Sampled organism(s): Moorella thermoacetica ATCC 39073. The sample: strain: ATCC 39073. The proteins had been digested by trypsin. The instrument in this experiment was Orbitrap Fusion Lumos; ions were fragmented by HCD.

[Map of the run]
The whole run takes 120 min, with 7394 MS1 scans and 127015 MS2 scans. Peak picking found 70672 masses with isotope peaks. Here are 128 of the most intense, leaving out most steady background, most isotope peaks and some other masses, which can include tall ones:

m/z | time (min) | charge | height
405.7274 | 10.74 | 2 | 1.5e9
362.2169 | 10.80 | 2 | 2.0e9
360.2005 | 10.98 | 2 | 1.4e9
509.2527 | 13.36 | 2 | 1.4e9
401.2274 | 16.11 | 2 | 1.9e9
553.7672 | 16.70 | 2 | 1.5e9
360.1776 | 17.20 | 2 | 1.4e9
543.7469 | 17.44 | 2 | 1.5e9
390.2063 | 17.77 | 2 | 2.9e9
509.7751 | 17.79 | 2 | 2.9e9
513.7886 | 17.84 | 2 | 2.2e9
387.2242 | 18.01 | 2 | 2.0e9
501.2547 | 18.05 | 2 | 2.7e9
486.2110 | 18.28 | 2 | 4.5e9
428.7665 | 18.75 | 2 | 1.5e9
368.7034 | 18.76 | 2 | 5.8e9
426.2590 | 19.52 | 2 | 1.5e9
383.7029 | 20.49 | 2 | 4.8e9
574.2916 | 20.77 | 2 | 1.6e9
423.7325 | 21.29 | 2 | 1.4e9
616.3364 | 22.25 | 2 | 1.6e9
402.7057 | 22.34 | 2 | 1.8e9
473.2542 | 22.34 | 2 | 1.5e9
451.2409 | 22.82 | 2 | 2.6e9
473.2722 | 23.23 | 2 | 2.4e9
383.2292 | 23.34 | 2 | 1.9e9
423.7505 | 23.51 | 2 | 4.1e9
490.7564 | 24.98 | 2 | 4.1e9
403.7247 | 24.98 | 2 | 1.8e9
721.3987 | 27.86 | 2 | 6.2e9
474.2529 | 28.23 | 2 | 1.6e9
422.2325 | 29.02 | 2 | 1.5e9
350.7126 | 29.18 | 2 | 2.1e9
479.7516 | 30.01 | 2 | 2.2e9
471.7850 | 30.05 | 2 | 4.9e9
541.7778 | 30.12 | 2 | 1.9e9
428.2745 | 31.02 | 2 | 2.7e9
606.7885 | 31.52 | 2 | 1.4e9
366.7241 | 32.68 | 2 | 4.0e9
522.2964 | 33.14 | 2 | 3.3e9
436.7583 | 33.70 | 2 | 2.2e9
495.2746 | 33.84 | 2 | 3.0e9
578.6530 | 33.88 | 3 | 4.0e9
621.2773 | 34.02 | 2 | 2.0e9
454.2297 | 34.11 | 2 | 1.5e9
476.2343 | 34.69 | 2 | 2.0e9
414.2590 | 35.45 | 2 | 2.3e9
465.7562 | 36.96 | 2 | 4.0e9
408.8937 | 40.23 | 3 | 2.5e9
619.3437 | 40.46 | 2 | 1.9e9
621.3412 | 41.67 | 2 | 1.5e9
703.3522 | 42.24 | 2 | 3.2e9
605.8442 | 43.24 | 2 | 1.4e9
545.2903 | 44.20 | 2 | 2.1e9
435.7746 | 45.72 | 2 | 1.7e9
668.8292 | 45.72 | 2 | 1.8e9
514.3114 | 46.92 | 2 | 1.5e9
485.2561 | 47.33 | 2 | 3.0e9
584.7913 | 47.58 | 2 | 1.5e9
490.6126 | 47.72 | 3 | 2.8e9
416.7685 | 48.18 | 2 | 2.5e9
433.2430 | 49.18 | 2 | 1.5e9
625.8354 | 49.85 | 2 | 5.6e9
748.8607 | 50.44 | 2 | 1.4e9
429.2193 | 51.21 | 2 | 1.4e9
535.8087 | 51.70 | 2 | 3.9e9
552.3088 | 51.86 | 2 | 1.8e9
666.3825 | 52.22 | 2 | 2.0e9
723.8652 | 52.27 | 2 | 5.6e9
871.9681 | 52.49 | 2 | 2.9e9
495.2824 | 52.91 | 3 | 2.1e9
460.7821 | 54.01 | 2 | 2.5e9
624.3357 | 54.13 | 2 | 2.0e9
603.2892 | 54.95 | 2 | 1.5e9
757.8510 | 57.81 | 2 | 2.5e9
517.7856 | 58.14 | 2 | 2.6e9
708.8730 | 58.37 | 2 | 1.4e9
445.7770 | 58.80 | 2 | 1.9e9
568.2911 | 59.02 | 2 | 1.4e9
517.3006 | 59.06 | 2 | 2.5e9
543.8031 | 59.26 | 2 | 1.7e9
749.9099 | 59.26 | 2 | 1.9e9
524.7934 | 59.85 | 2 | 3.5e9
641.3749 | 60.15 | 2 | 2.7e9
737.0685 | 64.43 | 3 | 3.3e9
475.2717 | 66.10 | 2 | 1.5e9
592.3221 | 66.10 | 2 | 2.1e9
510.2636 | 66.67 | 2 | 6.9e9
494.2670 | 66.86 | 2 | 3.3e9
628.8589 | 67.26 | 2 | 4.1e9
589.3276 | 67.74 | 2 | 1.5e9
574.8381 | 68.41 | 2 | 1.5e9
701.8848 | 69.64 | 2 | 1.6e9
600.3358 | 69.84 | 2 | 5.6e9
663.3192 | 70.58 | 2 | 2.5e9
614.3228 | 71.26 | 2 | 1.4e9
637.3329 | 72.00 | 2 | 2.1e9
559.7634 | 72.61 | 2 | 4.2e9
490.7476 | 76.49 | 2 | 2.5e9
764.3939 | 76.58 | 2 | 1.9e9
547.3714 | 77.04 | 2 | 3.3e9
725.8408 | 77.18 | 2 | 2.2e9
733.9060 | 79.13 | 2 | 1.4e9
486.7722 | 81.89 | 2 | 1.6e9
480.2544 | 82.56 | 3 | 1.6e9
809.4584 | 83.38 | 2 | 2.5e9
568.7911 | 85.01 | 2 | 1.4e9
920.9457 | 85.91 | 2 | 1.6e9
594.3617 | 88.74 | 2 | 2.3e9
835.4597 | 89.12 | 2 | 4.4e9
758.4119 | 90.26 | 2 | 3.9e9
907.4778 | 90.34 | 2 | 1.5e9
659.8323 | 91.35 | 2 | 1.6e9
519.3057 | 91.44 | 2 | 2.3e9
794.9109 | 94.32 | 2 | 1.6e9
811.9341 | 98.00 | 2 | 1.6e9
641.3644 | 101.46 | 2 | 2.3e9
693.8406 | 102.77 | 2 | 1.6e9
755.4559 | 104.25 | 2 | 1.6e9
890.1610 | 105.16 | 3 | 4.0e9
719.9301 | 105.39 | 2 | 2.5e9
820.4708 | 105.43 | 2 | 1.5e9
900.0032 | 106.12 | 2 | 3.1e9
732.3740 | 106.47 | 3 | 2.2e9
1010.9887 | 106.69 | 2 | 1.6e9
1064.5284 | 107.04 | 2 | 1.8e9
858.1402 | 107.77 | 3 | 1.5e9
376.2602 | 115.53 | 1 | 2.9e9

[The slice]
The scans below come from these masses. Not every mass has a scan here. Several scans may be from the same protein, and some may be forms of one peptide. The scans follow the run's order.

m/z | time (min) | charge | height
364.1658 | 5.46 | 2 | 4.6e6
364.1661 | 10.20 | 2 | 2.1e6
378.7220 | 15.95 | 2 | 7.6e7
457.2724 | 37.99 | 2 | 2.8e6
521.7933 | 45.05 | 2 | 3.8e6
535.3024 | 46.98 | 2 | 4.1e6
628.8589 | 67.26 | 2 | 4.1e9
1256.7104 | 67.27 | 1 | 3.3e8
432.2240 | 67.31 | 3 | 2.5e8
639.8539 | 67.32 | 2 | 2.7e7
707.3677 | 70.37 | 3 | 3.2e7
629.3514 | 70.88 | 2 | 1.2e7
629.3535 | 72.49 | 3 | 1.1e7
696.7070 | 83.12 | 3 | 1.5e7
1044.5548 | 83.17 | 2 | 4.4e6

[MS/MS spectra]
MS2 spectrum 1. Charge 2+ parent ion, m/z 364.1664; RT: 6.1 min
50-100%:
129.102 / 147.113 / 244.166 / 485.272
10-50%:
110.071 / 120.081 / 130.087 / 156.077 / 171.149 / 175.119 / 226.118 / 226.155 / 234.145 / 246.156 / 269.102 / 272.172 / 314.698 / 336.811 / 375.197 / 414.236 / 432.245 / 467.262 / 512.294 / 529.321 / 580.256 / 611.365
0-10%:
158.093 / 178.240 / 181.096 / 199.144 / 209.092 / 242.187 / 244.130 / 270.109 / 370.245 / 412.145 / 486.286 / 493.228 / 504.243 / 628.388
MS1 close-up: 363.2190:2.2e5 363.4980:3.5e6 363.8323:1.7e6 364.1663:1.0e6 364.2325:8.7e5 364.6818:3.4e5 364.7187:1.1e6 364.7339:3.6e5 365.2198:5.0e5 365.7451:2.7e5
First choice: FSSGDSK
Est. probability: 0.98
Competing matches: none in contention
Protein: Copper amine oxidase-like protein (Moth_2343, Q2RG10)
Explained peaks: 120.081 [imm(F)]; 129.102 [y1-H2O]; 130.087 [y1-NH3]; 147.113 [y1]; 234.145 [y2]; 493.228 [y5]; 580.256 [y6]

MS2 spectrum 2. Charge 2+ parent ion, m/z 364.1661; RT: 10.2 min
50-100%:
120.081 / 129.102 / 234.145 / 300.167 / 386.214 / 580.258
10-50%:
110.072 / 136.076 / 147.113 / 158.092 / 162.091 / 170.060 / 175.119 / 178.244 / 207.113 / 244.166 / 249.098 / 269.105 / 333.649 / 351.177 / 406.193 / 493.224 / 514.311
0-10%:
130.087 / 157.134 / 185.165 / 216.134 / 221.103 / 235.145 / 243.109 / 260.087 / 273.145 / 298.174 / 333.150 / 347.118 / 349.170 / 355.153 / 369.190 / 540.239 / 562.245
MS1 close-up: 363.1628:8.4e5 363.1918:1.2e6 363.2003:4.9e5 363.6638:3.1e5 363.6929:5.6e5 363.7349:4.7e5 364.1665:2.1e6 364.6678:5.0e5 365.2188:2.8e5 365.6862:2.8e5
The same precursor as scan 1, but 4 min later. The peaks in common include scan 1's y1, y2, y5 and y6.
First choice: FSSGDSK
Est. probability: 0.99
Competing matches: none in contention
Protein: Copper amine oxidase-like protein (Moth_2343, Q2RG10)
Explained peaks: 120.081 [imm(F)]; 129.102 [y1-H2O]; 130.087 [y1-NH3]; 147.113 [y1]; 207.113 [a2]; 216.134 [y2-H2O]; 234.145 [y2]; 260.087 [int(SGD)]; 347.118 [int(SSGD)]; 349.170 [y3]; 406.193 [y4]; 493.224 [y5]; 562.245 [y6-H2O]; 580.258 [y6]

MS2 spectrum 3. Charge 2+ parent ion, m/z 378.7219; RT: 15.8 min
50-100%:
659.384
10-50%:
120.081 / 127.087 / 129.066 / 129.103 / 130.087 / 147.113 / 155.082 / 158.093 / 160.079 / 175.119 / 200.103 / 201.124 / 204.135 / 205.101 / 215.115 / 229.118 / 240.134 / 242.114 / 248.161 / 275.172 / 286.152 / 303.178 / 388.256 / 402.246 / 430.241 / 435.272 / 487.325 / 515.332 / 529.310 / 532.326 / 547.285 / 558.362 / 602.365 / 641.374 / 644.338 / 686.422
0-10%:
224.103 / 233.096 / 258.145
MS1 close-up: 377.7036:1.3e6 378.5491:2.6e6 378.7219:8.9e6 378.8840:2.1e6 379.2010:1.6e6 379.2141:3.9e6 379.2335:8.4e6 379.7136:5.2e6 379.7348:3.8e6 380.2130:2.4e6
First choice: PGSLVAGR
Est. probability: 0.99
Competing matches: none in contention
Protein: Copper amine oxidase-like protein (Moth_2343, Q2RG10)
Explained peaks: 127.087 [a2]; 129.066 [int(AG)]; 155.082 [b2]; 158.093 [y1-NH3]; 175.119 [y1]; 201.124 [int(SL)]; 215.115 [y2-NH3]; 224.103 [b3-H2O]; 240.134 [int(GSL-H2O)]; 242.114 [b3]; 258.145 [int(GSL)]; 286.152 [y3-NH3]; 303.178 [y3]; 402.246 [y4]; 515.332 [y5]; 602.365 [y6]; 641.374 [y7-H2O]; 659.384 [y7]

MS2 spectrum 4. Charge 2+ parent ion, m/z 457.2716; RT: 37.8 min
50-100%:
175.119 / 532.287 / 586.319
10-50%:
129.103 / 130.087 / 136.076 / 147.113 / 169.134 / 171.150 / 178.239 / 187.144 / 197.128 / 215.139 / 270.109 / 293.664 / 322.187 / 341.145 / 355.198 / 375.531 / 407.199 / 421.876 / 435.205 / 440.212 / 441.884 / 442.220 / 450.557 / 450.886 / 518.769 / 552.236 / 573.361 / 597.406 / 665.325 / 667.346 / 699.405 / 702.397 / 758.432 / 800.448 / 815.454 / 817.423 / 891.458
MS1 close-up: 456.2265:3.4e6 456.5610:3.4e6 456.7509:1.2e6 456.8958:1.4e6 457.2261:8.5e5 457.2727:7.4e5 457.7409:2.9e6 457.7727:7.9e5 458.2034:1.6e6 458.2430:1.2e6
First choice: LTLPENVK
Est. probability: 0.95
Competing matches: none in contention
Protein: Copper amine oxidase-like protein (Moth_2343, Q2RG10)
Explained peaks: 129.103 [y1-H2O]; 130.087 [y1-NH3]; 147.113 [y1]; 187.144 [a2]; 197.128 [b2-H2O]; 215.139 [b2]; 293.664 [y5++]; 341.145 [int(PEN)]; 440.212 [int(PENV)]; 586.319 [y5]; 699.405 [y6]; 800.448 [y7]

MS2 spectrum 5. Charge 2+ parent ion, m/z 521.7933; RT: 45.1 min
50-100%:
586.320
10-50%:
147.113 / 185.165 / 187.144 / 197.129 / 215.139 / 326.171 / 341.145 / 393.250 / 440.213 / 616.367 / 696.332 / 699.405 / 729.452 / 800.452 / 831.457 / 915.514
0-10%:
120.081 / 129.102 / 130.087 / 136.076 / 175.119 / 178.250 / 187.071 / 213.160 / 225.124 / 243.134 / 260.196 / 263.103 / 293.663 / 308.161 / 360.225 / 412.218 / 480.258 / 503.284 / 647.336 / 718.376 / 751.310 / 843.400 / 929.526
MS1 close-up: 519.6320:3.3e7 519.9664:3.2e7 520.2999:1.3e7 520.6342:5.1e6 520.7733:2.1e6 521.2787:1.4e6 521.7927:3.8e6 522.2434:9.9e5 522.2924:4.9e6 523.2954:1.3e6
Compared with scan 4, this peptide measures about 129.04 Da heavier. Shared peaks include that scan's y1, y5, y5++, y6 and y7.
First choice: ELTLPENVK
Est. probability: 0.99
Competing matches: none in contention
Protein: Copper amine oxidase-like protein (Moth_2343, Q2RG10)
Explained peaks: 129.102 [y1-H2O]; 130.087 [y1-NH3]; 147.113 [y1]; 215.139 [a2]; 225.124 [b2-H2O]; 243.134 [b2]; 293.663 [y5++]; 326.171 [b3-H2O]; 341.145 [int(PEN)]; 360.225 [y3]; 440.213 [int(PENV)]; 586.320 [y5]; 699.405 [y6]; 800.452 [y7]

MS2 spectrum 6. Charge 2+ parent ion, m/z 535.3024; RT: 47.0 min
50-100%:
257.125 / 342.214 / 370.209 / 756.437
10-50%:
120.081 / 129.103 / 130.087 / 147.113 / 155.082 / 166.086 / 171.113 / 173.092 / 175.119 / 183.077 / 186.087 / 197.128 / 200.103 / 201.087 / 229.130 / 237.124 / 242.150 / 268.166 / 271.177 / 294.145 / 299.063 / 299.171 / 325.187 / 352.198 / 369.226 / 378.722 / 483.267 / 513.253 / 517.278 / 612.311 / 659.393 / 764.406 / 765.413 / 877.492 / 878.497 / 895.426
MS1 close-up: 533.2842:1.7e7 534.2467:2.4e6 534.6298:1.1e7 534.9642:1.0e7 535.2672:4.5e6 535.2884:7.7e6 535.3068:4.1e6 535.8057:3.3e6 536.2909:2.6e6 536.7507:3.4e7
First choice: EALPGSLVAGR
Est. probability: 0.70
Competing matches: none in contention
Protein: Copper amine oxidase-like protein (Moth_2343, Q2RG10), if the peptide is right
Explained peaks: 173.092 [a2]; 175.119 [y1]; 183.077 [b2-H2O]; 201.087 [b2]; 268.166 [int(LPG)]; 370.209 [y8-NH3++]; 378.722 [y8++]; 756.437 [y8]

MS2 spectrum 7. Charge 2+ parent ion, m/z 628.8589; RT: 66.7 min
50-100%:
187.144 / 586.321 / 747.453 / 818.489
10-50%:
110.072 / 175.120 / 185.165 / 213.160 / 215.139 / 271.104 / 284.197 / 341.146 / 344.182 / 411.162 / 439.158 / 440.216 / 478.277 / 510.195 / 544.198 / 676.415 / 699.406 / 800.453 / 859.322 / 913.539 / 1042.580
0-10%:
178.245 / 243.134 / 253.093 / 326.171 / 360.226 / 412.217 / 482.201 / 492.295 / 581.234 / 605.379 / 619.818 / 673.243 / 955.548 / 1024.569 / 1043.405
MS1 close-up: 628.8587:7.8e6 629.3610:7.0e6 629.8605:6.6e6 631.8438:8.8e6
Compared with scan 5, this peptide measures about 214.13 Da heavier. Shared peaks include that scan's y3, y5, y6 and y7.
First choice: TIELTLPENVK
Est. probability: 0.99
Competing matches: none in contention
Protein: Copper amine oxidase-like protein (Moth_2343, Q2RG10)
Explained peaks: 187.144 [a2]; 215.139 [b2]; 243.134 [int(IE)]; 326.171 [b3-H2O]; 341.146 [int(PEN)]; 344.182 [b3]; 360.226 [y3]; 440.216 [int(PENV)]; 586.321 [y5]; 699.406 [y6]; 800.453 [y7]; 913.539 [y8]; 1024.569 [y9-H2O]; 1042.580 [y9]
Probable co-eluting peptide: DADHAAALFGLR (2+, m/z 628.82): 175.120 [y1]; 439.158 [b4]; 492.295 [y4]; 510.195 [b5]; 581.234 [b6]; 605.379 [y5]; 676.415 [y6]; 747.453 [y7]; 818.489 [y8]; 955.548 [y9]

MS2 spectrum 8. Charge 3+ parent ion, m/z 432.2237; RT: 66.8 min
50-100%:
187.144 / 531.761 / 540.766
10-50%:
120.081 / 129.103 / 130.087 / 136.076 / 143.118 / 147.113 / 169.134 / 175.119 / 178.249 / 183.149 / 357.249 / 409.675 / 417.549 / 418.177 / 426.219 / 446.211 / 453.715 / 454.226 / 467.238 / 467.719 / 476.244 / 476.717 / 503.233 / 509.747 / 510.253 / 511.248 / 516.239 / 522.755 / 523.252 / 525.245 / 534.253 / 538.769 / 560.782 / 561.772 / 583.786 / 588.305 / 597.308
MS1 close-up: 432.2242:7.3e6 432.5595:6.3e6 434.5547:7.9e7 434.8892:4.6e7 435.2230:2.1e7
First choice: TIELTLPENVK, carrying a calcium ion in place of two protons (+37.947 Da) at an undetermined site
Est. probability: 0.25
Competing matches: none in contention
Protein: Copper amine oxidase-like protein (Moth_2343, Q2RG10), if the peptide is right
Explained peaks: 129.103 [y1-H2O]; 130.087 [y1-NH3]; 147.113 [y1]; 187.144 [a2]; 426.219 [p-H2O+++]; 467.238 [y8-H2O++]; 476.244 [y8++]; 531.761 [y9-H2O++]; 540.766 [y9++]; 588.305 [y10-H2O++]; 597.308 [y10++]

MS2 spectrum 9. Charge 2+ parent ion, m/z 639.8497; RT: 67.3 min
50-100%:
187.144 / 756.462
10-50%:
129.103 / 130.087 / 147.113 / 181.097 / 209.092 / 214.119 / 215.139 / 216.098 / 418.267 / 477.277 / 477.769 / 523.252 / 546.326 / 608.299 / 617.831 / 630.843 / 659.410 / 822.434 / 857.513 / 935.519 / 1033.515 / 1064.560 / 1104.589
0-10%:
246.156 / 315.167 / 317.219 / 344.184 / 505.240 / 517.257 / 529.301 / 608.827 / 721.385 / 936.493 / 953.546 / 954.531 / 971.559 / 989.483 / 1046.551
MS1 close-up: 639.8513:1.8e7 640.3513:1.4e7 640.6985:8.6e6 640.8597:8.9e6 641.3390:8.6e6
Against scan 7, the neutral mass is about 21.98 Da heavier. Recurring here: that scan's b2 and b3. Shifted by that mass: scan 7's y5 to 608.299, y6 to 721.385, y7 to 822.434, y8 to 935.519, y9 to 1064.560.
First choice: TIELTLPENVK with a sodium ion in place of a proton (+21.982 Da) (unlocalised)
Est. probability: 0.90
Competing matches: none in contention
Protein: Copper amine oxidase-like protein (Moth_2343, Q2RG10)
Explained peaks: 129.103 [y1-H2O]; 130.087 [y1-NH3]; 147.113 [y1]; 187.144 [a2]; 215.139 [b2]; 344.184 [b3]; 608.299 [y5]; 630.843 [p-H2O++]; 721.385 [y6]; 822.434 [y7]; 935.519 [y8]; 1033.515 [b9]; 1046.551 [y9-H2O]; 1064.560 [y9]

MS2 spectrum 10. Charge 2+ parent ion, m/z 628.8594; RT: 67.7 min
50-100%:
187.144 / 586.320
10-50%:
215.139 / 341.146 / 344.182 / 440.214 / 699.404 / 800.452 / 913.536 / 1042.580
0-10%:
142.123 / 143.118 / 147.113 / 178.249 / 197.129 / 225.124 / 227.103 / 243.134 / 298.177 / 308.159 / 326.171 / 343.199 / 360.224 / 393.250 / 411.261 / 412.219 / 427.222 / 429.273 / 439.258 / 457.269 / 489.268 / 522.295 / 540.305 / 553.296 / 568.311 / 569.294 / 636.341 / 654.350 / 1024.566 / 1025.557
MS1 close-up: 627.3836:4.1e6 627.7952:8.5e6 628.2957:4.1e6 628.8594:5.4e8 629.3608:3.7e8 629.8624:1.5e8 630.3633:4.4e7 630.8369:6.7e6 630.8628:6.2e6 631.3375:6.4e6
Same precursor as scan 7. The peaks in common include scan 7's b2, b3, y3, y5, y6, y7, y8 and y9.
First choice: TIELTLPENVK
Est. probability: 0.99
Competing matches: none in contention
Protein: Copper amine oxidase-like protein (Moth_2343, Q2RG10)
Explained peaks: 147.113 [y1]; 187.144 [a2]; 197.129 [b2-H2O]; 215.139 [b2]; 225.124 [int(IE-H2O)]; 227.103 [int(PE)]; 243.134 [int(IE)]; 326.171 [b3-H2O]; 341.146 [int(PEN)]; 343.199 [y3-NH3]; 344.182 [b3]; 360.224 [y3]; 429.273 [a4]; 439.258 [b4-H2O]; 440.214 [int(PENV)]; 457.269 [b4]; 489.268 [y4]; 540.305 [b5-H2O]; 568.311 [y5-H2O]; 569.294 [y5-NH3]; 586.320 [y5]; 699.404 [y6]; 800.452 [y7]; 913.536 [y8]; 1024.566 [y9-H2O]; 1025.557 [y9-NH3]; 1042.580 [y9]

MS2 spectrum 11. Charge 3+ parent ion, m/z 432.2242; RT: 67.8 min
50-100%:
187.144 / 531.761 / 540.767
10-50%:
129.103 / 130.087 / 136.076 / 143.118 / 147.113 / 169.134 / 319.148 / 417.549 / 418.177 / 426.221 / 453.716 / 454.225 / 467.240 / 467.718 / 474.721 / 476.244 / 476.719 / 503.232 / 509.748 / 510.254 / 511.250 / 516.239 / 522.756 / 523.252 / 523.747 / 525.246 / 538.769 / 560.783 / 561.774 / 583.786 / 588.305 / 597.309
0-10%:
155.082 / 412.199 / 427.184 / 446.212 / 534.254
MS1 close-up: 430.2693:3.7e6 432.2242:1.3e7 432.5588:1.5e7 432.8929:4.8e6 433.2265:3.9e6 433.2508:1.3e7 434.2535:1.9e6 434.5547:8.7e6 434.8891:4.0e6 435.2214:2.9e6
First choice: TIELTLPENVK with a calcium ion in place of two protons (+37.947 Da); the site is not settled
Est. probability: 0.30
Competing matches: none in contention
Protein: Copper amine oxidase-like protein (Moth_2343, Q2RG10), if the peptide is right
Explained peaks: 129.103 [y1-H2O]; 130.087 [y1-NH3]; 147.113 [y1]; 187.144 [a2]; 426.221 [p-H2O+++]; 467.240 [y8-H2O++]; 476.244 [y8++]; 531.761 [y9-H2O++]; 540.767 [y9++]; 588.305 [y10-H2O++]; 597.309 [y10++]

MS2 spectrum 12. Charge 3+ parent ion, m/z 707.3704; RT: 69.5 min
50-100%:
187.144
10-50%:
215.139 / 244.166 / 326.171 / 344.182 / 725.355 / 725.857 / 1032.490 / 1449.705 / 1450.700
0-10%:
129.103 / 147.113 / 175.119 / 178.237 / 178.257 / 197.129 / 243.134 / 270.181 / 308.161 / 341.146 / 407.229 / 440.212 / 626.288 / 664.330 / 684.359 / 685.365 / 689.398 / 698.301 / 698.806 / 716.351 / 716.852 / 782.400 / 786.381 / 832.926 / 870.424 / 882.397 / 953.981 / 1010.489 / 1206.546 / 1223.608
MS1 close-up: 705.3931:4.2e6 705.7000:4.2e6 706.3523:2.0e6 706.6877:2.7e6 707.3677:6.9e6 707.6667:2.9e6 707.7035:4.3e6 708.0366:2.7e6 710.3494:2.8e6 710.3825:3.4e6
Against scan 10, the neutral mass is about 863.39 Da heavier. Shared peaks include scan 10's b2, b3 and y1. Moved by the same mass: scan 10's y3 to 1223.608 (y9 here), y5 to 1449.705 (y11 here).
First choice: TIELTLPENVKW(diox)EQYPK
Est. probability: 0.90
Competing matches: none in contention
Protein: Copper amine oxidase-like protein (Moth_2343, Q2RG10)
Explained peaks: 129.103 [y1-H2O]; 147.113 [y1]; 187.144 [a2]; 197.129 [b2-H2O]; 215.139 [b2]; 243.134 [int(IE)]; 244.166 [y2]; 326.171 [b3-H2O]; 341.146 [int(PEN)]; 344.182 [b3]; 407.229 [y3]; 440.212 [int(PENV)]; 664.330 [y5]; 716.351 [y11-H2O++]; 716.852 [y11-H2O++ 13C]; 725.355 [y11++]; 725.857 [y11++ 13C]; 786.381 [int(PENVKW(diox))]; 882.397 [y6]; 1010.489 [y7]; 1223.608 [y9]; 1449.705 [y11]; 1450.700 [y11 13C]

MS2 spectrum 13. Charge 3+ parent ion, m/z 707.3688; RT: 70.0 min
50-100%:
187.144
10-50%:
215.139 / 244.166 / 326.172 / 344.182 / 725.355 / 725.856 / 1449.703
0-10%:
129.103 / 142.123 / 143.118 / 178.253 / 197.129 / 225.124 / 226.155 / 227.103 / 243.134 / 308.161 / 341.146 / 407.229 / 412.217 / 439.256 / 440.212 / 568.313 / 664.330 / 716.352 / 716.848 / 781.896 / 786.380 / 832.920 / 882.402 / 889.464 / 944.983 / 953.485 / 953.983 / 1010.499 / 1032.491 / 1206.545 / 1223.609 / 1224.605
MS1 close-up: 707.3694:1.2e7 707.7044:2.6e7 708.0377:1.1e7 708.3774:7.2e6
Same precursor as scan 12 and at about the same time. The peaks in common include scan 12's y2, y3, y5, y6, y7, y9, y11 and y11++.
First choice: TIELTLPENVKW(diox)EQYPK
Est. probability: 0.90
Competing matches: none in contention
Protein: Copper amine oxidase-like protein (Moth_2343, Q2RG10)
Explained peaks: 129.103 [y1-H2O]; 187.144 [a2]; 197.129 [b2-H2O]; 215.139 [b2]; 225.124 [int(IE-H2O)]; 226.155 [y2-H2O]; 227.103 [int(PE)]; 243.134 [int(IE)]; 244.166 [y2]; 326.172 [b3-H2O]; 341.146 [int(PEN)]; 344.182 [b3]; 407.229 [y3]; 439.256 [b4-H2O]; 440.212 [int(PENV)]; 568.313 [int(PENVK)]; 664.330 [y5]; 716.352 [y11-H2O++]; 716.848 [y11-NH3++]; 725.355 [y11++]; 725.856 [y11++ 13C]; 781.896 [y12++]; 786.380 [int(PENVKW(diox))]; 882.402 [y6]; 953.485 [y15++]; 953.983 [y15++ 13C]; 1010.499 [y7]; 1223.609 [y9]; 1224.605 [y9 13C]; 1449.703 [y11]

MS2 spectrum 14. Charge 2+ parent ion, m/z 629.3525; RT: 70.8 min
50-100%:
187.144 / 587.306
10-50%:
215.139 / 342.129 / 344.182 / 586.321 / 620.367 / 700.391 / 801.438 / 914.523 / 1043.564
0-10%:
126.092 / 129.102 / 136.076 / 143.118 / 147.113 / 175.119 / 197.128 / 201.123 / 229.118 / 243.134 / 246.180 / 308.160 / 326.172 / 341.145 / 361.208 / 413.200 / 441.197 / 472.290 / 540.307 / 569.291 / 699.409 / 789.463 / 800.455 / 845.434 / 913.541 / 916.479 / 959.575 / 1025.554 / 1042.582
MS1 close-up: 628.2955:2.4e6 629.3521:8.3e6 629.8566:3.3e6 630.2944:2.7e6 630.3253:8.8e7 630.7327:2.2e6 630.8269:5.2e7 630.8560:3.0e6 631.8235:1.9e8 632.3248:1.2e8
Relative to scan 10, the neutral mass is about 0.99 Da heavier. The peaks in common include scan 10's b2, b3 and y1. Shifted by that mass: that scan's y3 to 361.208, y5 to 587.306, y6 to 700.391, y7 to 801.438, y8 to 914.523.
First choice: TIELTLPEN(deam)VK
Est. probability: 0.99
Competing matches: none in contention
Protein: Copper amine oxidase-like protein (Moth_2343, Q2RG10)
Explained peaks: 129.102 [y1-H2O]; 147.113 [y1]; 187.144 [a2]; 197.128 [b2-H2O]; 215.139 [b2]; 243.134 [int(IE)]; 246.180 [y2]; 326.172 [b3-H2O]; 342.129 [int(PEN(deam))]; 344.182 [b3]; 361.208 [y3]; 441.197 [int(PEN(deam)V)]; 540.307 [b5-H2O]; 569.291 [y5-H2O]; 587.306 [y5]; 700.391 [y6]; 801.438 [y7]; 914.523 [y8]; 1025.554 [y9-H2O]; 1043.564 [y9]

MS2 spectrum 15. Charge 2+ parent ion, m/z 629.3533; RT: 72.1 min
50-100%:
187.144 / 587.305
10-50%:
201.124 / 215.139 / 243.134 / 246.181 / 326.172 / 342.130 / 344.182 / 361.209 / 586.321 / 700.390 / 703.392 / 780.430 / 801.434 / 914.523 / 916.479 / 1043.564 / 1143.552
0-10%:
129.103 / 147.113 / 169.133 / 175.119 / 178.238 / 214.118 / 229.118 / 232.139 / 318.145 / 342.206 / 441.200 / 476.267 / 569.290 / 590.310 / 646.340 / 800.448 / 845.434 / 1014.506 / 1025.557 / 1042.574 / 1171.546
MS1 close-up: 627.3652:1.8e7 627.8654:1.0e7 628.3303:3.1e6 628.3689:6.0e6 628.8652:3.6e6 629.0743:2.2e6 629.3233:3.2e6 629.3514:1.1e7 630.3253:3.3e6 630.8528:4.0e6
The same precursor as scan 14. The peaks in common include that scan's y1, y2, y3, y5, y6, y7, y8 and y9.
First choice: TIELTLPEN(deam)VK
Est. probability: 0.99
Competing matches: none in contention
Protein: Copper amine oxidase-like protein (Moth_2343, Q2RG10)
Explained peaks: 129.103 [y1-H2O]; 147.113 [y1]; 187.144 [a2]; 215.139 [b2]; 243.134 [int(IE)]; 246.181 [y2]; 326.172 [b3-H2O]; 342.130 [int(PEN(deam))]; 344.182 [b3]; 361.209 [y3]; 441.200 [int(PEN(deam)V)]; 569.290 [y5-H2O]; 587.305 [y5]; 700.390 [y6]; 801.434 [y7]; 914.523 [y8]; 1025.557 [y9-H2O]; 1043.564 [y9]

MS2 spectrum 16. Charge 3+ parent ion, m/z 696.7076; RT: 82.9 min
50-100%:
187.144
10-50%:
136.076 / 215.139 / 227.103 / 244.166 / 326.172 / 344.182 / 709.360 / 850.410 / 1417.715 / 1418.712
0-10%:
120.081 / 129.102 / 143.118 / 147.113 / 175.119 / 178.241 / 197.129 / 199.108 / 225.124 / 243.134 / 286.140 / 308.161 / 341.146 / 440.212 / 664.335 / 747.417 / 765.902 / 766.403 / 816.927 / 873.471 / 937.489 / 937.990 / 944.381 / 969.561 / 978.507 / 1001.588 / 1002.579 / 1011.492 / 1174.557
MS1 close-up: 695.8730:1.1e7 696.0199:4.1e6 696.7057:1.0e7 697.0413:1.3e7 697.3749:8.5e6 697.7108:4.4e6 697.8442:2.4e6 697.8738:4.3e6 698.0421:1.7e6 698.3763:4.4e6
Relative to scan 13, the neutral mass is about 31.98 Da lighter. Shared peaks include that scan's b2, b3, y2 and y5. Shifted by that mass, divided by the ion's charge: that scan's y6 to 850.410, y7 to 978.507, y11 to 1417.715, y11++ to 709.360, y12++ to 765.902.
First choice: TIELTLPENVKWEQYPK
Est. probability: 0.99
Competing matches: none in contention
Protein: Copper amine oxidase-like protein (Moth_2343, Q2RG10)
Explained peaks: 129.102 [y1-H2O]; 136.076 [imm(Y)]; 147.113 [y1]; 187.144 [a2]; 197.129 [b2-H2O]; 199.108 [int(PE-CO)]; 215.139 [b2]; 225.124 [int(IE-H2O)]; 227.103 [int(PE)]; 243.134 [int(IE)]; 244.166 [y2]; 326.172 [b3-H2O]; 341.146 [int(PEN)]; 344.182 [b3]; 440.212 [int(PENV)]; 664.335 [y5]; 709.360 [y11++]; 765.902 [y12++]; 766.403 [y12++ 13C]; 850.410 [y6]; 937.489 [y15++]; 937.990 [y15++ 13C]; 978.507 [y7]; 1417.715 [y11]; 1418.712 [y11 13C]

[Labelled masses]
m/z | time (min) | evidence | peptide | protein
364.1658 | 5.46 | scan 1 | FSSGDSK | Copper amine oxidase-like protein (Q2RG10)
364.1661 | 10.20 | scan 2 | FSSGDSK | Copper amine oxidase-like protein (Q2RG10)
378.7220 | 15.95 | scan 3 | PGSLVAGR | Copper amine oxidase-like protein (Q2RG10)
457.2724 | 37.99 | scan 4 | LTLPENVK | Copper amine oxidase-like protein (Q2RG10)
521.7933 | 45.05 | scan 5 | ELTLPENVK | Copper amine oxidase-like protein (Q2RG10)
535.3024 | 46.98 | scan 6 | EALPGSLVAGR (uncertain) | Copper amine oxidase-like protein (Q2RG10), if the peptide is right
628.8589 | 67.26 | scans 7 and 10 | TIELTLPENVK | Copper amine oxidase-like protein (Q2RG10)
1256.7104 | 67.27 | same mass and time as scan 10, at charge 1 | TIELTLPENVK | Copper amine oxidase-like protein (Q2RG10)
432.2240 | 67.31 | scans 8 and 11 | TIELTLPENVK with a calcium ion in place of two protons (+37.947 Da); the site is not settled (only a guess) | Copper amine oxidase-like protein (Q2RG10), if the peptide is right
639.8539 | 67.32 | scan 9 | TIELTLPENVK with a sodium ion in place of a proton (+21.982 Da) (unlocalised) | Copper amine oxidase-like protein (Q2RG10)
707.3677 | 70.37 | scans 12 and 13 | TIELTLPENVKW(diox)EQYPK | Copper amine oxidase-like protein (Q2RG10)
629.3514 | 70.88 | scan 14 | TIELTLPEN(deam)VK | Copper amine oxidase-like protein (Q2RG10)
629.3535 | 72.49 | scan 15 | TIELTLPEN(deam)VK | Copper amine oxidase-like protein (Q2RG10)
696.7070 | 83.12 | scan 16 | TIELTLPENVKWEQYPK | Copper amine oxidase-like protein (Q2RG10)
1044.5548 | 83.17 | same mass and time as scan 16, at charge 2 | TIELTLPENVKWEQYPK | Copper amine oxidase-like protein (Q2RG10)

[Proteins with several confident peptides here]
- Scans 1, 2, 3, 4, 5, 7, 9, 10, 12, 13, 14, 15 and 16: 6 peptides of Copper amine oxidase-like protein (Moth_2343, Q2RG10). These scans cover residues 351-382 of its 751 residues. Scans 6, 8 and 11 may belong here too.